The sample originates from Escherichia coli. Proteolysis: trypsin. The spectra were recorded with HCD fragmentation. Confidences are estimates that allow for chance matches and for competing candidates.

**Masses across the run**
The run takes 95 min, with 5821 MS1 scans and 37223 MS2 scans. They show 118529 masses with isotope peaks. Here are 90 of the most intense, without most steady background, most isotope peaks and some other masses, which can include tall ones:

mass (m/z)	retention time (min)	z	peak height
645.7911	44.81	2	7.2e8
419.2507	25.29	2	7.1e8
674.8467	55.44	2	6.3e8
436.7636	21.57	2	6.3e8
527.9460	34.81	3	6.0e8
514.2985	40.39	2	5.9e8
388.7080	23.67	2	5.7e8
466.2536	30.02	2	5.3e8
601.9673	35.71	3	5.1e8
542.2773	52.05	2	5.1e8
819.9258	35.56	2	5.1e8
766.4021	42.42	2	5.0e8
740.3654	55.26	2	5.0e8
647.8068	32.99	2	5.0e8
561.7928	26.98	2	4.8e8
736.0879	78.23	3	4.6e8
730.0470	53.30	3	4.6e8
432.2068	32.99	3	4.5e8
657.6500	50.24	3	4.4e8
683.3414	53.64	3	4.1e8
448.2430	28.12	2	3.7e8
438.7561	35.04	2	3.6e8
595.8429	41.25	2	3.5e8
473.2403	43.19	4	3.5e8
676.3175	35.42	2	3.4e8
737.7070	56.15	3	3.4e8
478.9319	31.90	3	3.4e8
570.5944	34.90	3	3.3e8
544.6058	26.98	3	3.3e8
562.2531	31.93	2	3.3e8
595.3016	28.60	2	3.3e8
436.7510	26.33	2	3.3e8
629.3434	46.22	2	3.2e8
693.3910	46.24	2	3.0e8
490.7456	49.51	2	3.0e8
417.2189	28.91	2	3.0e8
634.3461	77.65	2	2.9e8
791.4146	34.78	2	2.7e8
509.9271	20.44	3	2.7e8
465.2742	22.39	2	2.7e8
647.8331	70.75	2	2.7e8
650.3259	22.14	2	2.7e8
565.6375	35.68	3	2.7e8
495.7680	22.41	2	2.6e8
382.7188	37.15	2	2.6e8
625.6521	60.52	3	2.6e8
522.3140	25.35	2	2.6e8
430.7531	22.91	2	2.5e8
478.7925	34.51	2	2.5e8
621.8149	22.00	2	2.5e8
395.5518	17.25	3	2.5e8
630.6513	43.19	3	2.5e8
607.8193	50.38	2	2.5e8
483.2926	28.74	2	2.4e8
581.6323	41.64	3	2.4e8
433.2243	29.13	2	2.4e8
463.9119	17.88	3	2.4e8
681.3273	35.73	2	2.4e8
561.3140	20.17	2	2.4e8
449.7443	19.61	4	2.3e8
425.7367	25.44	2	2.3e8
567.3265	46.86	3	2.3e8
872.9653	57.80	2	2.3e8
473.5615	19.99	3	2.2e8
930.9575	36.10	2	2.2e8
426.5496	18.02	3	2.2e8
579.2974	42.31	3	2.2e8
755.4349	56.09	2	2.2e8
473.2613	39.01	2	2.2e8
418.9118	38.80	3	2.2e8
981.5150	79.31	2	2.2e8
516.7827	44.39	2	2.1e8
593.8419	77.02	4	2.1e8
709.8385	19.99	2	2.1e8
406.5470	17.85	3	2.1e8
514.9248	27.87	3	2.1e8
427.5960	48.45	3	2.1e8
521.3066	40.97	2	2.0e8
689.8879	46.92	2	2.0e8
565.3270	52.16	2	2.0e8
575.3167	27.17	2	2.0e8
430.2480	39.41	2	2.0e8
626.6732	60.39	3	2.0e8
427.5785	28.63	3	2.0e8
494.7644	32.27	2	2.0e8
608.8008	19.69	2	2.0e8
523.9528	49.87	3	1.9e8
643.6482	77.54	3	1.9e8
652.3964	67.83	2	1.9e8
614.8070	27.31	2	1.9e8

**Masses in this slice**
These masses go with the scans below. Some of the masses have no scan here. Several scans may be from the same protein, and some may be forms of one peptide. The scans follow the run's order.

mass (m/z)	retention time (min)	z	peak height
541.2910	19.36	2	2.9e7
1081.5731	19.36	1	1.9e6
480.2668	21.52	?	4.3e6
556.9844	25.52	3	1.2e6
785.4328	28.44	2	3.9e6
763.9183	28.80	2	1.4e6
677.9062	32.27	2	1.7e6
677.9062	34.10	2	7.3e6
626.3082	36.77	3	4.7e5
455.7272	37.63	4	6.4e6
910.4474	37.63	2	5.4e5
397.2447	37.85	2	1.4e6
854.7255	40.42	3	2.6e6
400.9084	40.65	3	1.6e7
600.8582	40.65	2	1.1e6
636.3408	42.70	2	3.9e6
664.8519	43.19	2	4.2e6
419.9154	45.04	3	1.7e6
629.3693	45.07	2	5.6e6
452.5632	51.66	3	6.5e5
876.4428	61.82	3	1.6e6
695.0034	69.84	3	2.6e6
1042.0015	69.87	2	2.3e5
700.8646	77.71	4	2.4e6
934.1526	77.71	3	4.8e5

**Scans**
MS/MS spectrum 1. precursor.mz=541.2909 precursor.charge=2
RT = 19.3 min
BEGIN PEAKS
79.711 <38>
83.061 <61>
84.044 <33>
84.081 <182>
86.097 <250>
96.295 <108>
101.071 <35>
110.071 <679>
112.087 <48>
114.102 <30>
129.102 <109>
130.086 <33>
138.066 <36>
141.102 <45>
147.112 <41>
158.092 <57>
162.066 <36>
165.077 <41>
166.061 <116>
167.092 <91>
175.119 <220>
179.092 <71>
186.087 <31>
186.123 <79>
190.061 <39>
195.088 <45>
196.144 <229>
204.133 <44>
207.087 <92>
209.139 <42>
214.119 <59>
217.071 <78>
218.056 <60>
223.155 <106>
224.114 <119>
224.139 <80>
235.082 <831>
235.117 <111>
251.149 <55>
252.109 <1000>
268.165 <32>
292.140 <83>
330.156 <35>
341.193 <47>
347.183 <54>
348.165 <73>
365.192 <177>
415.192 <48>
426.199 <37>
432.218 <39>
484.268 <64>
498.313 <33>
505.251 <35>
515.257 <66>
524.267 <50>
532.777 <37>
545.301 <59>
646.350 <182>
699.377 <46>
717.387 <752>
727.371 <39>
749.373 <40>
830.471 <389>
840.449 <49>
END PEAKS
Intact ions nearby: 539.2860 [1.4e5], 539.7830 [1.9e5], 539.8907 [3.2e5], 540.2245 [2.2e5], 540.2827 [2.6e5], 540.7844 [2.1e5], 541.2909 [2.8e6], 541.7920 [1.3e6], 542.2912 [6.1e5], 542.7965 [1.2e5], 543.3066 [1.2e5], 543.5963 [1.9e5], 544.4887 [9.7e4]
Hits: {"NHIATLQER": 0.99}
Source protein: Xaa-Pro dipeptidase (pepQ, P21165)
Peak identities: b2 (252.109), b2-17 (235.082), y6 (717.387), imm(H) (110.071), y7 (830.471), imm(L/I) (86.097), y1 (175.119), y5 (646.350), b3 (365.192), a2 (224.114), internal HI-28 (223.155), b3-17 (348.165), y8^2 (484.268), y4 (545.301), y1-17 (158.092), internal HI (251.149), b3-18 (347.183), imm(R-17) (112.087), y3-17 (415.192), y6-18 (699.377), y3 (432.218), p-17^2 (532.777), imm(Q) (101.071), imm(E-18) (84.044)

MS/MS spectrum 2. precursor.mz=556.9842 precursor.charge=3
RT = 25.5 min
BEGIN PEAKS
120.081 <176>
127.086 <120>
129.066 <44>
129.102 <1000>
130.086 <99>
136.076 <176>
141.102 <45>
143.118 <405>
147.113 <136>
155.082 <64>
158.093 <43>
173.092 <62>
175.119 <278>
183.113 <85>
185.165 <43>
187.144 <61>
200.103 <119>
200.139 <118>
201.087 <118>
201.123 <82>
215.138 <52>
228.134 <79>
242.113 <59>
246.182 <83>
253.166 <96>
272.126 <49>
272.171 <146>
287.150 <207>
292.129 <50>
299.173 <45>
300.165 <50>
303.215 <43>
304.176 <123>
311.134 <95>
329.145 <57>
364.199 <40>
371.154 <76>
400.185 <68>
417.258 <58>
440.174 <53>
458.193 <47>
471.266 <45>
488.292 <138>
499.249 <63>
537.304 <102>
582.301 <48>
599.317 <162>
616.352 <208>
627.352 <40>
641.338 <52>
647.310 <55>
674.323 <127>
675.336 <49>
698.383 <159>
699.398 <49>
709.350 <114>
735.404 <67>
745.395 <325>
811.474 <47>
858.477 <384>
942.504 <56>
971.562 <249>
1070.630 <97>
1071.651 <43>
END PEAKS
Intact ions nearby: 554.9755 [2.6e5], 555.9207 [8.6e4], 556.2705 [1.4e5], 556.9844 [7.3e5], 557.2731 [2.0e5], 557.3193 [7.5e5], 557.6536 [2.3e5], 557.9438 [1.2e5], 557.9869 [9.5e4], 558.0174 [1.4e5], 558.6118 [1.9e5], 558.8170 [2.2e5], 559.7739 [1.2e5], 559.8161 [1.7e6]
Hits: {"AKAEAQVIIEQANKR": 0.99}
Source protein: ATP synthase subunit b (atpF, P0ABA2)
Peak identities: y7 (858.477), y6 (745.395), y1 (175.119), y8 (971.562), y5 (616.352), b6 (599.317), b7 (698.383), y4 (488.292), b3-18^2 (127.086), b2 (200.139), y9 (1070.630), b3-18 (253.166), internal EAQ-18 (311.134), b2-17 (183.113), internal AEAQ (400.185), y13^2 (735.404), y3 (417.258), internal EAQ (329.145), b6^2 (300.165), internal AEA (272.126), b8 (811.474), y4-17 (471.266), internal AQV (299.173), y2 (303.215), y1-17 (158.093), y6-18^2 (364.199)

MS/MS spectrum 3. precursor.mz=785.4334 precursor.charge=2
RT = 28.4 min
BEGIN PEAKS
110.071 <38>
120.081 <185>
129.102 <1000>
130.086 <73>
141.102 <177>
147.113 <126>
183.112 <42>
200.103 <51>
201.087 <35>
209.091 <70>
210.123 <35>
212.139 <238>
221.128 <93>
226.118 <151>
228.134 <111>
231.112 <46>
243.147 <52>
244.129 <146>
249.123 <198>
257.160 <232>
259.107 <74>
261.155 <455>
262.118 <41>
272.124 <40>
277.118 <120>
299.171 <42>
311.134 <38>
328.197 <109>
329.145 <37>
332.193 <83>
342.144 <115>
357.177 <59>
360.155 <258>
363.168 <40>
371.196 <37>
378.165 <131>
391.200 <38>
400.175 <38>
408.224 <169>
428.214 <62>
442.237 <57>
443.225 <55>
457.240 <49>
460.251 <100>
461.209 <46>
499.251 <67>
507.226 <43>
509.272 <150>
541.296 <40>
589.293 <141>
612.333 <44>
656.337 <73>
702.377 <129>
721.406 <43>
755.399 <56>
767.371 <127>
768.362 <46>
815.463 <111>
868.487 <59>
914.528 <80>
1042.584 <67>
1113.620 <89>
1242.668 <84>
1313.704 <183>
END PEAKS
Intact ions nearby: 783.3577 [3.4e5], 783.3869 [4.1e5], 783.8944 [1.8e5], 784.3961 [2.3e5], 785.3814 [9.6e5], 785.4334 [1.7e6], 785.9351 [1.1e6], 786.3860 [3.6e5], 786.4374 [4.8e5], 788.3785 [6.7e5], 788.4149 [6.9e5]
Hits: {"(cam)-AKAEAQVIIEQANK": 0.90}
Source protein: ATP synthase subunit b (atpF, P0ABA2)
Peak identities: y1-18 (129.102), y2 (261.155), b2 (257.160), y12 (1313.704), y2-17 (244.129), y5 (589.293), y6 (702.377), y1 (147.113), y7 (815.463), b3 (328.197), y4 (460.251), y10 (1113.620), y11 (1242.668), y3 (332.193), y8 (914.528), b6 (656.337), y1-17 (130.086), y9 (1042.584), internal EAQV (428.214), b8 (868.487), y4-18 (442.237), b7 (755.399), y4-17 (443.225), y2-18 (243.147), b4 (457.240), y13^2 (721.406), internal AQV (299.171), internal AEA (272.124), internal EAQ-18 (311.134), internal EAQ (329.145)

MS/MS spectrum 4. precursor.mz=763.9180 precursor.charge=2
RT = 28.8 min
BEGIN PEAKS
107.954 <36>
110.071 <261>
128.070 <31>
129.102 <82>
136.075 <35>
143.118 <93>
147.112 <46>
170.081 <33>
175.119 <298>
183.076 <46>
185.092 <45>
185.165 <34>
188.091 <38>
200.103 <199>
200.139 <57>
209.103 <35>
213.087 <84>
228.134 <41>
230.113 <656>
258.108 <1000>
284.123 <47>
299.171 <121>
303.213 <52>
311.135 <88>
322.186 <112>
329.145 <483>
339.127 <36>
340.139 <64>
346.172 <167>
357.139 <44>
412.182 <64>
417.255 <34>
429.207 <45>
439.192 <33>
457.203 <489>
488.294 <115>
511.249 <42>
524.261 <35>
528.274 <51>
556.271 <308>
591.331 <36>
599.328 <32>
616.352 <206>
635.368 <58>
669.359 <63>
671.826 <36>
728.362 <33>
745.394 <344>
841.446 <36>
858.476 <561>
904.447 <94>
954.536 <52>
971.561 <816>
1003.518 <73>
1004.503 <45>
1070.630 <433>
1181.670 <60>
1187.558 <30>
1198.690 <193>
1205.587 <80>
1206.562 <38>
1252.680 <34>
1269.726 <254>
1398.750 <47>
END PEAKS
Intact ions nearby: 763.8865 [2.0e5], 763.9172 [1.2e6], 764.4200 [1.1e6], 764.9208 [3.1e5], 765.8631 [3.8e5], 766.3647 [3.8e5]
Relative to scan 2, this peptide measures about 142.11 Da lighter. Recurring here: that scan's y2, y3, y4, y5, y6, y7, y8 and y9. Moved by the same mass: scan 2's b6 to 457.203 (b4 here), b7 to 556.271 (b5 here), b8 to 669.359 (b6 here).
Hits: {"(cam)-AEAQVIIEQANKR": 0.75, "something unlisted": 0.25}
Source protein: ATP synthase subunit b (atpF, P0ABA2), if the peptide is right
Peak identities: b2 (258.108), y8 (971.561), a2 (230.113), y7 (858.476), b4 (457.203), b3 (329.145), y9 (1070.630), y6 (745.394), b5 (556.271), y1 (175.119), y11 (1269.726), y5 (616.352), internal AQ (200.103), y10 (1198.690), internal AQV (299.171), y4 (488.294), b3-18 (311.135), b6 (669.359), y10-17 (1181.670), y11^2 (635.368), internal QV-28 (200.139), y8-17 (954.536), y2 (303.213), a5 (528.274), a4 (429.207), internal QV (228.134), y7-17 (841.446), y10-17^2 (591.331), y3 (417.255), y6-17 (728.362), b4-18 (439.192), y5-17 (599.328)

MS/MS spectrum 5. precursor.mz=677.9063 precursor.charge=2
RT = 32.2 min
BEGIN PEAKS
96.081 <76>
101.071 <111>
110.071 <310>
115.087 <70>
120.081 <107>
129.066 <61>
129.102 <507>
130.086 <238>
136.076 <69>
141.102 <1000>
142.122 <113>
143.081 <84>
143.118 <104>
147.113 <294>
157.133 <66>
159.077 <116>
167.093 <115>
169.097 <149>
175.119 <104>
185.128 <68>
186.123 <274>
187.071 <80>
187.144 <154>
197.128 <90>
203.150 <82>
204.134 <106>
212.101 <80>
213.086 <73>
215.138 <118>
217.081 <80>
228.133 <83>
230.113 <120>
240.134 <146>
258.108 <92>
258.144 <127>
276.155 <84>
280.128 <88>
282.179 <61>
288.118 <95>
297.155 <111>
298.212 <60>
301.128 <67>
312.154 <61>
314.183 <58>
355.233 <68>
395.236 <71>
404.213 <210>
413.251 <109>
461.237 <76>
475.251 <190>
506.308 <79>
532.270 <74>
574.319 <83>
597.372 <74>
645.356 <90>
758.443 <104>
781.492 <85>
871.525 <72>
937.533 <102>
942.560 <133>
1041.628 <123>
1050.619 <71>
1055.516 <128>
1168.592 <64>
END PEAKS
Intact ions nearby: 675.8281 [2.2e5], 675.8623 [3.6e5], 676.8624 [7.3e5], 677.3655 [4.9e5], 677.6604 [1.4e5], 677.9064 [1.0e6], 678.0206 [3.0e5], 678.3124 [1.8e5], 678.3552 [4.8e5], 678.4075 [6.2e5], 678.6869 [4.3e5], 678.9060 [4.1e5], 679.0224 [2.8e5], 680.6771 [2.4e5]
Hits: {"(cam)-KQVAILAVAGAEK": 0.80, "K(cam)QVAILAVAGAEK": 0.10}
Too few site-determining ions to place the modification firmly.
Source protein: ATP synthase subunit b (atpF, P0ABA2)
Peak identities (best match): y1-18 (129.102), y1 (147.113), b1 (186.123), y1-17 (130.086), y4 (404.213), y5 (475.251), y10 (942.560), y2-18 (258.144), y11 (1041.628), imm(Q) (101.071), b2-17 (297.155), b3 (413.251), y8 (758.443), internal GAE (258.108), y7 (645.356), b7 (781.492), y2 (276.155), internal VAG (228.133), y6 (574.319), b5 (597.372), y9 (871.525), b3-18 (395.236), internal LAVA (355.233), internal AIL (298.212), b2 (314.183)

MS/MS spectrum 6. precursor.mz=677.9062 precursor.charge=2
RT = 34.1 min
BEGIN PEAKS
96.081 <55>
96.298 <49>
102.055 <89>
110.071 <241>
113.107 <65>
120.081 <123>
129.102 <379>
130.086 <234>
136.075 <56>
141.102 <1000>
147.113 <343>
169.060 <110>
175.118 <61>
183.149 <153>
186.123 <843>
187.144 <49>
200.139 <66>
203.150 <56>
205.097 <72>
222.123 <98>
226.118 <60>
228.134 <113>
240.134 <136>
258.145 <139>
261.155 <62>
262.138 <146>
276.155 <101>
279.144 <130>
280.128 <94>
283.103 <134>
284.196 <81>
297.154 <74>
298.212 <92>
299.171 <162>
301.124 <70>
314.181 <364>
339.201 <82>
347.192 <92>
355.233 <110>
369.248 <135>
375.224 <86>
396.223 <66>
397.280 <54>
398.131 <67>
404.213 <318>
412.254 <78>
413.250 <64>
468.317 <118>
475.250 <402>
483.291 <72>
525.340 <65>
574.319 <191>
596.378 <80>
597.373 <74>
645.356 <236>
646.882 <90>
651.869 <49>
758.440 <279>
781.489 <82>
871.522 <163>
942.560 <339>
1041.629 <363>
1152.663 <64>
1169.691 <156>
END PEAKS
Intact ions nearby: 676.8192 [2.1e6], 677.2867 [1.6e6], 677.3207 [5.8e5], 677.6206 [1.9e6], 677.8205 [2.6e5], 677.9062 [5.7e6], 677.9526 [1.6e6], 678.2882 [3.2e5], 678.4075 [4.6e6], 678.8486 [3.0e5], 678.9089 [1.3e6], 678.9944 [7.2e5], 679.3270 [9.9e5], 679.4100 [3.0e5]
Hits: {"(cam)-KQVAILAVAGAEK": 0.85, "something unlisted": 0.15}
Source protein: ATP synthase subunit b (atpF, P0ABA2)
Peak identities: b1 (186.123), y5 (475.250), y1-18 (129.102), b2 (314.181), y11 (1041.629), y1 (147.113), y10 (942.560), y4 (404.213), y8 (758.440), y7 (645.356), y1-17 (130.086), y6 (574.319), y9 (871.522), internal QVA (299.171), y12 (1169.691), y2-18 (258.145), internal AILA (369.248), internal QV (228.134), internal LAVA (355.233), y2 (276.155), y3 (347.192), internal AIL (298.212), imm(E) (102.055), b7 (781.489), internal VAI (284.196), internal QVAI (412.254), b2-17 (297.154), b5 (597.373), b3-17 (396.223), internal QV-28 (200.139), b3 (413.250), y12-17 (1152.663), internal VAIL (397.280)

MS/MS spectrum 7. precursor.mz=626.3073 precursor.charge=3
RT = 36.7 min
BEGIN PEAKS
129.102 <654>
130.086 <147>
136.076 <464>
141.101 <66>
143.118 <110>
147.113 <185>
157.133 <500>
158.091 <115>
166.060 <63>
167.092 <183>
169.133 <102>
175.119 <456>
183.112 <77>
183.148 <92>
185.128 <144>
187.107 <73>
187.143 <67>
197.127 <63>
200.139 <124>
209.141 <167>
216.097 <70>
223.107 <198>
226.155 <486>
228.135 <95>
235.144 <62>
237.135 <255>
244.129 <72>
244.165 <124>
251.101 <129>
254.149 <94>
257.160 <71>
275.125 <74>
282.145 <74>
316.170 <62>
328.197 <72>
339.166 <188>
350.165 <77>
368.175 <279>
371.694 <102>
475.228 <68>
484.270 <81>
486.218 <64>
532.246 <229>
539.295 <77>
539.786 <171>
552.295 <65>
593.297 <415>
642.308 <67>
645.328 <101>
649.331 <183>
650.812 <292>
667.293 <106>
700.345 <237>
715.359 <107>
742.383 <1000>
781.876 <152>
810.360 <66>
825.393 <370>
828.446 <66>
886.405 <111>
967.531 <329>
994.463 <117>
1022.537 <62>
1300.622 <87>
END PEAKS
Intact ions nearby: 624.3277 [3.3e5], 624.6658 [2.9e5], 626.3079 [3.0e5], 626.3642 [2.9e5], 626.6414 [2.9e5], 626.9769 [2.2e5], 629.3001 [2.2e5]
Hits: {"AGVSYVDYH(cam)IQFHQR": 0.75, "something unlisted": 0.25}
Source protein: Xaa-Pro dipeptidase (pepQ, P21165), if the peptide is right
Peak identities: imm(Y) (136.076), y1 (175.119), y8^2 (593.297), y12^2 (825.393), y9^2 (650.812), y10^2 (700.345), y11^2 (781.876), a3 (200.139), y1-17 (158.091), y5 (715.359), b3 (228.135), y9 (1300.622), internal GVS (244.129), y6 (828.446)

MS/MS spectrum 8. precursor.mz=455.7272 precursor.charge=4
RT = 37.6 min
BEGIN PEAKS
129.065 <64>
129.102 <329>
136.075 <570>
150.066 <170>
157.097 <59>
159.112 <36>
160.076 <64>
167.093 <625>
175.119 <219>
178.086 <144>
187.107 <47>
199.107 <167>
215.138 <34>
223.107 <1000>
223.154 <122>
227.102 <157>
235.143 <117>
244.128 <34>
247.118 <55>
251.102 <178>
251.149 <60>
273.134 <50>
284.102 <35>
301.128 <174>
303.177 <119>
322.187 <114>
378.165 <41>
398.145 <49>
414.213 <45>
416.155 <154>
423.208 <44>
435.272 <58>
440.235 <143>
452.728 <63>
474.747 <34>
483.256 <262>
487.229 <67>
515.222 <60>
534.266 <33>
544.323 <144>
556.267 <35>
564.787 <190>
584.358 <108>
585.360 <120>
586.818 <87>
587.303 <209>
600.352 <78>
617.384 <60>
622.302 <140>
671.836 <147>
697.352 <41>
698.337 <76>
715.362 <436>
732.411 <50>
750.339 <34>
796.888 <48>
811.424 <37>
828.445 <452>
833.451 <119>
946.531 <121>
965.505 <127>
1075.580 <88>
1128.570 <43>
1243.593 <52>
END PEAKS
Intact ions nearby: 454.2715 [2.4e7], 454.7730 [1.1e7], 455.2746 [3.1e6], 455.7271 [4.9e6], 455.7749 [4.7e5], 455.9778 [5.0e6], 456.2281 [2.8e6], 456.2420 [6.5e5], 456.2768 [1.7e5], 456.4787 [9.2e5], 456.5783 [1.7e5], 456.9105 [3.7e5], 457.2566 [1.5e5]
Hits: {"AGVSYVDYHIQFHQR": 0.99}
Source protein: Xaa-Pro dipeptidase (pepQ, P21165)
Peak identities: imm(Y) (136.075), y6 (828.445), y5 (715.362), y7^2 (483.256), y1 (175.119), y4 (587.303), y8^2 (564.787), internal DYH (416.155), y10^2 (671.836), y3 (440.235), y9^2 (622.302), y7 (965.505), y2 (303.177), y5-17 (698.337), b2 (129.065), internal VDYH (515.222), y9 (1243.593), y12^2 (796.888), internal YHI (414.213), y3-17 (423.208), y8 (1128.570), internal YVD (378.165), y6-17 (811.424), internal GVS (244.128), y7-17^2 (474.747)

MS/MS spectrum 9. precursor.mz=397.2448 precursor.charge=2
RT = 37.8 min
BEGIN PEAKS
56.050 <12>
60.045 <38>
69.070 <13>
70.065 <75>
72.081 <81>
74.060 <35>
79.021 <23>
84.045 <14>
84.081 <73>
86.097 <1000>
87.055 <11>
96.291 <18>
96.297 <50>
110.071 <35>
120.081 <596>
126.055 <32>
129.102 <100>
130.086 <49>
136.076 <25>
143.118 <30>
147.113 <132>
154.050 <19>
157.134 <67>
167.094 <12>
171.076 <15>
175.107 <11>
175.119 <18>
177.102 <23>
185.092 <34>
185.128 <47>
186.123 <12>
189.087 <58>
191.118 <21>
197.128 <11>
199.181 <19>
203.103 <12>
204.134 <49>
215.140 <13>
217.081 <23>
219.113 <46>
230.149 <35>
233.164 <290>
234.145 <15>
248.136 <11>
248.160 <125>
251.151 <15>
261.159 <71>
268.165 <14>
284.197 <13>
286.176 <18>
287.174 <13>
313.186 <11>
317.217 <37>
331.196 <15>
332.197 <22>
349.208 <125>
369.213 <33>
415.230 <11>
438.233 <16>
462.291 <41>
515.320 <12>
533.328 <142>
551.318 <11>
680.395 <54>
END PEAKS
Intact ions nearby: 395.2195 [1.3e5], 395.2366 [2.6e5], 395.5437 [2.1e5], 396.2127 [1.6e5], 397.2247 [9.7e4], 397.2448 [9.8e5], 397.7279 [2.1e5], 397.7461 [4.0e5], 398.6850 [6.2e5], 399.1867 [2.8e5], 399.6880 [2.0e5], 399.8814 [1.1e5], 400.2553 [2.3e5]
Hits: {"LFALTTK": 0.99}
Source protein: tRNA (cytidine(34)-2'-O)-methyltransferase (trmL, P0AGJ7)
Peak identities: imm(L/I) (86.097), imm(F) (120.081), a2 (233.164), y5 (533.328), y1 (147.113), y2 (248.160), y3 (349.208), y1-18 (129.102), imm(K-17) (84.081), b2 (261.159), internal AL-28 (157.134), y6 (680.395), y1-17 (130.086), internal AL (185.128), internal FA (219.113), y4 (462.291), y2-18 (230.149), imm(T) (74.060), internal TT-18 (185.092), b3 (332.197), internal FA-28 (191.118), internal ALT (286.176), y3-18 (331.196), internal ALT-18 (268.165), internal LT (215.140), internal TT (203.103), y5-18 (515.320), internal TT-28 (175.107), internal LT-18 (197.128)

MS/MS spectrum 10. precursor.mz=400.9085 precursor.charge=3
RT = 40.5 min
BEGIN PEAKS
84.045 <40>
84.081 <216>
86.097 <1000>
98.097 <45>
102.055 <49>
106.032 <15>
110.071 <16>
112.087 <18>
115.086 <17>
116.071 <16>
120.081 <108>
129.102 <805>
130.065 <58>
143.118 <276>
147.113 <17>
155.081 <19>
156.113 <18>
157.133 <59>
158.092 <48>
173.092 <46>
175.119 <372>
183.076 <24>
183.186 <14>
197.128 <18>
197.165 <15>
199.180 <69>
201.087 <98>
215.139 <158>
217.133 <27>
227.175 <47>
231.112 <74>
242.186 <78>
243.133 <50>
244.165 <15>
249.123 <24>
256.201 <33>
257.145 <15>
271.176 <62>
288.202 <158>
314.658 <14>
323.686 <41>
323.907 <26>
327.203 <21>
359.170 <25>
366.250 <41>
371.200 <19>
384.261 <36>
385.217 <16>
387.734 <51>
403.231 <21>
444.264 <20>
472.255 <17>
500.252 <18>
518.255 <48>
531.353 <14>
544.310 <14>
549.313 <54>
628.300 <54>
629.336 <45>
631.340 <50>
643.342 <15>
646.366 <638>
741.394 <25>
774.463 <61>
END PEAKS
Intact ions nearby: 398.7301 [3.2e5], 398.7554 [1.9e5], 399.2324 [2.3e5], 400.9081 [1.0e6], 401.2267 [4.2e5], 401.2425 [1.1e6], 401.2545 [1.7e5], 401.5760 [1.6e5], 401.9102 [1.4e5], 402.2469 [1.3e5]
Hits: {"IEALKPFGGIR": 0.99}
Source protein: Xaa-Pro dipeptidase (pepQ, P21165)
Peak identities: imm(L/I) (86.097), y6 (646.366), y1 (175.119), imm(K-17) (84.081), y2 (288.202), a2 (215.139), imm(F) (120.081), internal EA (201.087), internal LK (242.186), y2-17 (271.176), y7 (774.463), y5 (549.313), y7^2 (387.734), b2 (243.133), imm(E) (102.055), y1-17 (158.092), internal EA-28 (173.092), y6-17 (629.336), y6^2 (323.686), imm(E-18) (84.045), internal PFGG (359.170), internal EA-18 (183.076), imm(R-17) (112.087), internal PFGGI (472.255), y4-17 (385.217), y10^2 (544.310)

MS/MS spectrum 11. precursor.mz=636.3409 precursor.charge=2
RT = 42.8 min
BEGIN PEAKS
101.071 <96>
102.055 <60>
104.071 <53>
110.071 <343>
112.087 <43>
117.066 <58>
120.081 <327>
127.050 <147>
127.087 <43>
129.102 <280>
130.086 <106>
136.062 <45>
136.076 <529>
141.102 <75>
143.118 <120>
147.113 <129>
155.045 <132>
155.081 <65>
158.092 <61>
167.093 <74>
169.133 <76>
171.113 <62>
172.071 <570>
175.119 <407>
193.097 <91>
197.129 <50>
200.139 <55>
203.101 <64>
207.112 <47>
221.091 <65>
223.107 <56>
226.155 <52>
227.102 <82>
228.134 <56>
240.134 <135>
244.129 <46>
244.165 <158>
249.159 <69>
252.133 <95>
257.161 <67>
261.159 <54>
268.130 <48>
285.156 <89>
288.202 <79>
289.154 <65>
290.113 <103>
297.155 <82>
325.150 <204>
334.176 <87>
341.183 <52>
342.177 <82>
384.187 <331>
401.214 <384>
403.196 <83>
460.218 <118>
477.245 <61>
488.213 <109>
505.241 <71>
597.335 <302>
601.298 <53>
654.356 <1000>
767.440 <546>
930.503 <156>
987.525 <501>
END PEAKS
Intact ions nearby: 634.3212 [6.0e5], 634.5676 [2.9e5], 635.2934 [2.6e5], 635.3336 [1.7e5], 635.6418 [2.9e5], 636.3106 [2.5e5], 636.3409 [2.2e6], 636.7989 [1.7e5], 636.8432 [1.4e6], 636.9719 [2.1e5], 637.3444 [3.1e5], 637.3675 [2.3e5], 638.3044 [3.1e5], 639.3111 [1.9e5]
Hits: {"GNIGYIGPVPER": 0.99}
Source protein: Xaa-Pro dipeptidase (pepQ, P21165)
Peak identities: y6 (654.356), b2 (172.071), y7 (767.440), imm(Y) (136.076), y9 (987.525), y1 (175.119), y3 (401.214), y3-17 (384.187), y5 (597.335), b4-17 (325.150), y8 (930.503), b2-17 (155.045), internal IG-28 (143.118), b5-17 (488.213), internal GY-28 (193.097), b3 (285.156), internal IGY (334.176), internal PE (227.102), b4 (342.177), internal PV-28 (169.133), b5 (505.241), a3 (257.161), internal GP (155.081), internal GY (221.091), internal IG (171.113), y1-17 (158.092), a5 (477.245), imm(E) (102.055), internal NI (228.134), internal NI-28 (200.139), b6-17 (601.298), internal PV (197.129), b3-17 (268.130), imm(R-17) (112.087), internal GP-28 (127.087)

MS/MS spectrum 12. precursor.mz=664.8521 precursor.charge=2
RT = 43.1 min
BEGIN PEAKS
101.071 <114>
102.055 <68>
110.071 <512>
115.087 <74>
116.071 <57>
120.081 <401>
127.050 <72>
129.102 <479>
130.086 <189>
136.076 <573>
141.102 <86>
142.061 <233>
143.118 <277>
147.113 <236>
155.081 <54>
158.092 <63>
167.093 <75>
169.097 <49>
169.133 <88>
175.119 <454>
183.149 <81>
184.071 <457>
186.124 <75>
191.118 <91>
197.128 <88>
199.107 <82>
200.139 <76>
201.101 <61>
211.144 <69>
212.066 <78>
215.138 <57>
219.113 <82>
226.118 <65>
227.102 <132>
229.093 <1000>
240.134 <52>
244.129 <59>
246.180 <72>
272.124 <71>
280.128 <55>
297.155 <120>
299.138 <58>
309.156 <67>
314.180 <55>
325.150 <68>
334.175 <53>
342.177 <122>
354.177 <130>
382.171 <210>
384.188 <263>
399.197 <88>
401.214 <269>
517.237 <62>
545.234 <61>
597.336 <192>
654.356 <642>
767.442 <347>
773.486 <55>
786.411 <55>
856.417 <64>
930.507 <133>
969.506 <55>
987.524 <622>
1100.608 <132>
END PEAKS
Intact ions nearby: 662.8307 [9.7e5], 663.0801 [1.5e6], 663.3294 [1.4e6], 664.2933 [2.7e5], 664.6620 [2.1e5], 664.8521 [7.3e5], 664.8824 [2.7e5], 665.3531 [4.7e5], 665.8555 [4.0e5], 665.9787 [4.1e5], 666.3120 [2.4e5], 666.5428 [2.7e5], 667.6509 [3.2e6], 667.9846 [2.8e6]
Relative to scan 11, the neutral mass is about 57.02 Da heavier. Shared peaks include that scan's y1, y3, y5, y6, y7, y8 and y9. Moved by the same mass: that scan's b2 to 229.093, b3 to 342.177, b4 to 399.197.
Hits: {"(cam)-GNIGYIGPVPER": 0.50, "something unlisted": 0.50}
Source protein: Xaa-Pro dipeptidase (pepQ, P21165), if the peptide is right
Peak identities: b2 (229.093), y6 (654.356), y9 (987.524), imm(Y) (136.076), y1 (175.119), y7 (767.442), y3 (401.214), y3-17 (384.188), b4-17 (382.171), y5 (597.336), y8 (930.507), internal PE (227.102), y10 (1100.608), b3 (342.177), b4 (399.197), internal PV-28 (169.133), internal PV (197.128), internal PE-28 (199.107), b2-17 (212.066), imm(E) (102.055), b3-17 (325.150), y1-17 (158.092), b5-17 (545.234), a2 (201.101), a3 (314.180), y9-18 (969.506), internal GP (155.081), internal IGY (334.175)

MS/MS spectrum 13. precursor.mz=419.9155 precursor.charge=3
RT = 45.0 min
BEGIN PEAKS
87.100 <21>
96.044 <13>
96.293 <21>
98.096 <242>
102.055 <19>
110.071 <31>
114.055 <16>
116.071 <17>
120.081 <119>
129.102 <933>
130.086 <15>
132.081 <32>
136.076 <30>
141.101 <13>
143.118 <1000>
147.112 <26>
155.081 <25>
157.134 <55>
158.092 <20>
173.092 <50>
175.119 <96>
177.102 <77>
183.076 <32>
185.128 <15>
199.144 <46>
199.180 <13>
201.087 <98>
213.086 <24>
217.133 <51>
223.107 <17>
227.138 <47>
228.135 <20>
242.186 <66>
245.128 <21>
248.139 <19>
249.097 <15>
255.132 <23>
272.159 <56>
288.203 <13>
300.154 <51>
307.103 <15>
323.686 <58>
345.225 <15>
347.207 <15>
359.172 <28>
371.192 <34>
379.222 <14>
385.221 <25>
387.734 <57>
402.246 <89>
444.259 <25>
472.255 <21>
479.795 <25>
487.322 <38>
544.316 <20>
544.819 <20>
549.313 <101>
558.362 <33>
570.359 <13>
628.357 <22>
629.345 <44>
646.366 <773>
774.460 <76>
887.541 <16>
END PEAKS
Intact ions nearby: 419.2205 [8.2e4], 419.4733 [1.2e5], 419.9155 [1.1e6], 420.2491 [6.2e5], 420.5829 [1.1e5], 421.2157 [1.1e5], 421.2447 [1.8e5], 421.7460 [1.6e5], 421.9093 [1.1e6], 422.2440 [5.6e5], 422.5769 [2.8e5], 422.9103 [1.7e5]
Compared with scan 10, the neutral mass is about 57.02 Da heavier. Recurring here: scan 10's y1, y2, y5, y6, y6^2, y7, y7^2 and y10^2. Moved by the same mass: scan 10's b2 to 300.154.
Hits: {"(cam)-IEALKPFGGIR": 0.90}
Source protein: Xaa-Pro dipeptidase (pepQ, P21165)
Peak identities: a1 (143.118), y6 (646.366), imm(F) (120.081), y5 (549.313), internal EA (201.087), y1 (175.119), y4 (402.246), y7 (774.460), internal LK (242.186), y6^2 (323.686), y7^2 (387.734), a2 (272.159), internal AL-28 (157.134), b2 (300.154), internal PF-28 (217.133), internal EA-28 (173.092), y6-17 (629.345), b3 (371.192), internal EA-18 (183.076), internal PFGG (359.172), y9^2 (479.795), y4-17 (385.221), internal PFGGI (472.255), internal PF (245.128), internal GGI (228.135), y1-17 (158.092), y10^2 (544.316), y10^2 M+1 (544.819), imm(E) (102.055), y8 (887.541), internal AL (185.128), y3 (345.225), y7-17^2 (379.222), y2 (288.203)

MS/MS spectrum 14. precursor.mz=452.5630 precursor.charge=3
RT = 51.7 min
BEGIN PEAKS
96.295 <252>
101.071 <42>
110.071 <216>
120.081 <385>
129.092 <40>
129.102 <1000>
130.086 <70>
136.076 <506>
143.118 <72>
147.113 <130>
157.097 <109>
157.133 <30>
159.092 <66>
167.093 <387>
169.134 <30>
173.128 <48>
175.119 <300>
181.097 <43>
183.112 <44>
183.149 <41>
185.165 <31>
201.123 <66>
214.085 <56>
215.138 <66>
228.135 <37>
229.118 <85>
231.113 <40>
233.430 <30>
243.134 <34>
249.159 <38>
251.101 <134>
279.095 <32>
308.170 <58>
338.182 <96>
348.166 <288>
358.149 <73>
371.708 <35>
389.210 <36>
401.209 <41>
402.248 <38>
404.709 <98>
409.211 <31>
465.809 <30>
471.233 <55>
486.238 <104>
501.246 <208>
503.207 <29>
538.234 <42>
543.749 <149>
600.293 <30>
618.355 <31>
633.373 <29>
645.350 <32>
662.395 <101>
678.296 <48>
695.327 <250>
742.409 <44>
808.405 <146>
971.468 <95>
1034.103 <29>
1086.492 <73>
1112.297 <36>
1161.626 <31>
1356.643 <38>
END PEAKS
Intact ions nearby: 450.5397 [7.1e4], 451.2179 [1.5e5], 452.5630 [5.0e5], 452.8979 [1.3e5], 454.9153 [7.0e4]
Hits: {"GVIDYLH(cam)YYR": 0.90}
Source protein: Xaa-Pro dipeptidase (pepQ, P21165)
Peak identities: a2 (129.102), imm(Y) (136.076), y1 (175.119), y4^2 (348.166), y4 (695.327), imm(H) (110.071), y3 (501.246), y7^2 (543.749), y5 (808.405), internal DY-28 (251.101), b2 (157.097), y6^2 (486.238), y5^2 (404.709), y2 (338.182), y6 (971.468), internal ID (229.118), internal H(cam)Y (358.149), y7 (1086.492), internal ID-28 (201.123), internal LH(cam) (308.170), internal YLH(cam) (471.233), y4-17 (678.296), internal DY (279.095), y8^2 (600.293)

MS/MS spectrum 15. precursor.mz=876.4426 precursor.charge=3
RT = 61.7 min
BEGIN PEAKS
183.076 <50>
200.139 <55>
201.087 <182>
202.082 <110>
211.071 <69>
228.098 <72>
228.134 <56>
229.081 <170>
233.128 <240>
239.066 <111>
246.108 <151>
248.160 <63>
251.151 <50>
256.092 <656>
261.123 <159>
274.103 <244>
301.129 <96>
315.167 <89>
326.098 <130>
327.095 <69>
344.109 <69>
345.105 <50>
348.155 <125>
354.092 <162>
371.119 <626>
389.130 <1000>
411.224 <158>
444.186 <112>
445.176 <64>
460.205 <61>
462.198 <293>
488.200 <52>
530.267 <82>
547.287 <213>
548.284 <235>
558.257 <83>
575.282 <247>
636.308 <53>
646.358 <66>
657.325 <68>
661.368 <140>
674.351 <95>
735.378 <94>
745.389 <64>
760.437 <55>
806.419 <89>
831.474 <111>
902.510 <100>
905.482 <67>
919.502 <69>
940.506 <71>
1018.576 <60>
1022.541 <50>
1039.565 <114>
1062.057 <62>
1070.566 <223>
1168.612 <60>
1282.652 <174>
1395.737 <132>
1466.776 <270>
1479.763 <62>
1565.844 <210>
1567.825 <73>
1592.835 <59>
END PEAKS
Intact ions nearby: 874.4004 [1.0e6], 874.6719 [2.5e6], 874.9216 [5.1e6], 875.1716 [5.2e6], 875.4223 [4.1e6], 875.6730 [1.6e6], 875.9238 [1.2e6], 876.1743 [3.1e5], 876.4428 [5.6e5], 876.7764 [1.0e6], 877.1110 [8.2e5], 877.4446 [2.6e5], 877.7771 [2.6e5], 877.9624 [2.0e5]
Hits: {"(cam)-DTDVPYSNIVALNEHAAVLHYTK": 0.75, "something unlisted": 0.25}
Source protein: Xaa-Pro dipeptidase (pepQ, P21165), if the peptide is right
Peak identities: b3 (389.130), b2-18 (256.092), b3-18 (371.119), internal PYSN (462.198), y13 (1466.776), internal PYSNI (575.282), b2 (274.103), internal PY-28 (233.128), y4 (548.284), y19^2 (1070.566), y14 (1565.844), y11 (1282.652), internal PY (261.123), y3 (411.224), a2 (246.108), y5 (661.368), y12 (1395.737), internal PYS (348.155), y9 (1039.565), y7 (831.474), internal SN (202.082), y8 (902.510), internal HY (301.129), internal PYSNIV (674.351), internal SNI (315.167), y4-18 (530.267), y17^2 (940.506), y2 (248.160), y19-17^2 (1062.057), a4 (460.205), y10 (1168.612), internal NI (228.134), internal NI-28 (200.139), y6 (760.437), b4 (488.200), internal LH (251.151), y9-17 (1022.541)

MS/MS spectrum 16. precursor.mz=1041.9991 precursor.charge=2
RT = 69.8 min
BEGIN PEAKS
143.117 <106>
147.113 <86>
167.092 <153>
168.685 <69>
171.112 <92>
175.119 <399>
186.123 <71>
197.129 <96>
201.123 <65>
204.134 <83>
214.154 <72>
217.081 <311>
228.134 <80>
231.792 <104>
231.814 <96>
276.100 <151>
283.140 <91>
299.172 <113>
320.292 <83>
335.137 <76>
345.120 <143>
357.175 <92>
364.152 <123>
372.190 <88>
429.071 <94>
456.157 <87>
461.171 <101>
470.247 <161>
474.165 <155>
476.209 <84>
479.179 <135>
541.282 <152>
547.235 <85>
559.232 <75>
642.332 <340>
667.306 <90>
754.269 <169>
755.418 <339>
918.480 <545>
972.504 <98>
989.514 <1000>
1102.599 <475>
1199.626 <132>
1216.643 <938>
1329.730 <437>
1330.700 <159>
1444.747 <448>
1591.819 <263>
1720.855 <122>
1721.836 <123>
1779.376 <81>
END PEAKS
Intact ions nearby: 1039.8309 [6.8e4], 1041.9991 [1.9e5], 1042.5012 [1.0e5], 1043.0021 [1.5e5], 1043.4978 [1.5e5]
Hits: {"SGMSEFDINIAYLTATGHR": 0.99}
Source protein: Xaa-Pro dipeptidase (pepQ, P21165)
Peak identities: y9 (989.514), y11 (1216.643), y8 (918.480), y10 (1102.599), y13 (1444.747), y12 (1329.730), y1 (175.119), y6 (642.332), y7 (755.418), internal SE (217.081), y14 (1591.819), b7 (754.269), y4 (470.247), b5-18 (474.165), y5 (541.282), b3 (276.100), b4-18 (345.120), internal SEFD (479.179), y11-17 (1199.626), internal SEF (364.152), y15 (1720.855), internal NIA (299.172), internal IN (228.134)

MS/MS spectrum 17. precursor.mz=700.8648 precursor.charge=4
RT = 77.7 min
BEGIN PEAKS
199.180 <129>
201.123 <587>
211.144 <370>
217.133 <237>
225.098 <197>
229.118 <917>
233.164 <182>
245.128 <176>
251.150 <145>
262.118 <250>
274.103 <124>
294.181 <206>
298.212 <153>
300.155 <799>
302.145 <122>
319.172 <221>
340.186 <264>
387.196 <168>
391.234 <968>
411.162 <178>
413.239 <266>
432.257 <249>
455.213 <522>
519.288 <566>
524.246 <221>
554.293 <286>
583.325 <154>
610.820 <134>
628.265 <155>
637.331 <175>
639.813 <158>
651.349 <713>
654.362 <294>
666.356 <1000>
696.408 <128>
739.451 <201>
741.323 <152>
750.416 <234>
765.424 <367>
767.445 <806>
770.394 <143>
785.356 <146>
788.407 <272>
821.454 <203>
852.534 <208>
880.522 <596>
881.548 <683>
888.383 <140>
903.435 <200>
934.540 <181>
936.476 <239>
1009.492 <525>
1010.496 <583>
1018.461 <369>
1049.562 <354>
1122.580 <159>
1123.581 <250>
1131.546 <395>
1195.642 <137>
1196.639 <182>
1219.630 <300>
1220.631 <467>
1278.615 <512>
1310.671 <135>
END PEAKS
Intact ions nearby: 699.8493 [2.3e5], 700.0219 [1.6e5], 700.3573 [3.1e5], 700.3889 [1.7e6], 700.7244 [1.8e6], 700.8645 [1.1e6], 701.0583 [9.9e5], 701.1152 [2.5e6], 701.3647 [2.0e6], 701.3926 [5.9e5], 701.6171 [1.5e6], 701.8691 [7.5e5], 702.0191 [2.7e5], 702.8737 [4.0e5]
Hits: {"LDALLIHSGELFNVFLDDHPYPFK": 0.99}
Source protein: Xaa-Pro dipeptidase (pepQ, P21165)
Peak identities: y3 (391.234), b2 (229.118), b3 (300.155), y5 (651.349), a2 (201.123), y10 (1278.615), y9 (1131.546), y8 (1018.461), b10 (1049.562), y4 (554.293), y6 (788.407), b4 (413.239), b8^2 (432.257), y2 (294.181), y7 (903.435), internal HSGE (411.162), y10^2 (639.813), internal ALL (298.212), internal SGE (274.103)

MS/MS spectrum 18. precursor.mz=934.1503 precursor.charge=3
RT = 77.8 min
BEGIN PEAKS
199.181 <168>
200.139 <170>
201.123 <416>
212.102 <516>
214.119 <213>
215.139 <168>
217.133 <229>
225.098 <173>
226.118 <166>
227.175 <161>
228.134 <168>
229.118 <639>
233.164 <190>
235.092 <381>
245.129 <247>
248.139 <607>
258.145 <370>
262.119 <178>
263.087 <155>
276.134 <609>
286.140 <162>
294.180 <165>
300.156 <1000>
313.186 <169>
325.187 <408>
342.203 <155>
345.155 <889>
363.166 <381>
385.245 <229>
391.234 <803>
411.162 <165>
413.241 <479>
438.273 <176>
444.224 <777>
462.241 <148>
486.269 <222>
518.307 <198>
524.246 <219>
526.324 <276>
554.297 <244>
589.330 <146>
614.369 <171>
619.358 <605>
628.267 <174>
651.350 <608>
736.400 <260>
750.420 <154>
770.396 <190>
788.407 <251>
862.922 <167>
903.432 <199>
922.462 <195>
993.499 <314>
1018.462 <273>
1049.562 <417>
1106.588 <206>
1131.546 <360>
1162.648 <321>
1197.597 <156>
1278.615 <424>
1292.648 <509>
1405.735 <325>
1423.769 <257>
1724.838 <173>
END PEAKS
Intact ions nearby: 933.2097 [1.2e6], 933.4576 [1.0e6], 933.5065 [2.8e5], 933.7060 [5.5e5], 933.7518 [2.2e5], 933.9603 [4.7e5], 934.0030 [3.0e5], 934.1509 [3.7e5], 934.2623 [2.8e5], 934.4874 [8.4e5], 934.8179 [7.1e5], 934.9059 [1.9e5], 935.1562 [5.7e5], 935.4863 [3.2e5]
Same neutral mass as scan 17, at another charge and at about the same time. Recurring here: scan 17's y3, y4, y5, y6, y7, y8, y9 and y10.
Hits: {"LDALLIHSGELFNVFLDDHPYPFK": 0.99}
Source protein: Xaa-Pro dipeptidase (pepQ, P21165)
Peak identities: b3 (300.156), y3 (391.234), b2 (229.118), y5 (651.350), b4 (413.241), y10 (1278.615), b10 (1049.562), a2 (201.123), y9 (1131.546), b13-18 (1405.735), b11 (1162.648), b5 (526.324), y8 (1018.462), b13 (1423.769), y6 (788.407), y4 (554.297), a4 (385.245), y7 (903.432), y2 (294.180), internal HSGE (411.162)

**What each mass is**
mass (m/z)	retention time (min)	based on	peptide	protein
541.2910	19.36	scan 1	NHIATLQER	pepQ
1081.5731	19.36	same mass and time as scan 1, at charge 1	NHIATLQER	pepQ
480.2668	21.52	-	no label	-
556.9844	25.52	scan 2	AKAEAQVIIEQANKR	atpF
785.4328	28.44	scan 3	(cam)-AKAEAQVIIEQANK	atpF
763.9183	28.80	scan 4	(cam)-AEAQVIIEQANKR (uncertain)	atpF, if the peptide is right
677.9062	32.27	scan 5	(cam)-KQVAILAVAGAEK (site uncertain)	atpF
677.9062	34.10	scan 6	(cam)-KQVAILAVAGAEK	atpF
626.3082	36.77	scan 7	AGVSYVDYH(cam)IQFHQR (uncertain)	pepQ, if the peptide is right
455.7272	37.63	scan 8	AGVSYVDYHIQFHQR	pepQ
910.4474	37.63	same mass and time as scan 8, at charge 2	AGVSYVDYHIQFHQR	pepQ
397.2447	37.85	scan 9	LFALTTK	trmL
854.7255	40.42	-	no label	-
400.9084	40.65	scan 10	IEALKPFGGIR	pepQ
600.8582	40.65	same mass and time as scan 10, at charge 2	IEALKPFGGIR	pepQ
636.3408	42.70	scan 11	GNIGYIGPVPER	pepQ
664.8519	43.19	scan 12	(cam)-GNIGYIGPVPER (uncertain)	pepQ, if the peptide is right
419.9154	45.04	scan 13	(cam)-IEALKPFGGIR	pepQ
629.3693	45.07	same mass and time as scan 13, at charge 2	(cam)-IEALKPFGGIR	pepQ
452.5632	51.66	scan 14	GVIDYLH(cam)YYR	pepQ
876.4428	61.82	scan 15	(cam)-DTDVPYSNIVALNEHAAVLHYTK (uncertain)	pepQ, if the peptide is right
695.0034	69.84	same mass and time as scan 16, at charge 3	SGMSEFDINIAYLTATGHR	pepQ
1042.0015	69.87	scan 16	SGMSEFDINIAYLTATGHR	pepQ
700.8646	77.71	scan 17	LDALLIHSGELFNVFLDDHPYPFK	pepQ
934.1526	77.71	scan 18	LDALLIHSGELFNVFLDDHPYPFK	pepQ

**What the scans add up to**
- Scans 1, 8, 10, 11, 13, 14, 16, 17 and 18: 7 peptides of Xaa-Pro dipeptidase (pepQ, P21165). These scans cover residues 10-18, 28-51, 124-135, 150-159, 190-208, 290-304 and 411-421 of its 443 residues. Scans 7, 12 and 15 may belong here too.
- Scans 2, 3, 5 and 6: 3 peptides of ATP synthase subunit b (atpF, P0ABA2). These scans cover residues 68-82 and 122-134 of its 156 residues. Scan 4 may belong here too.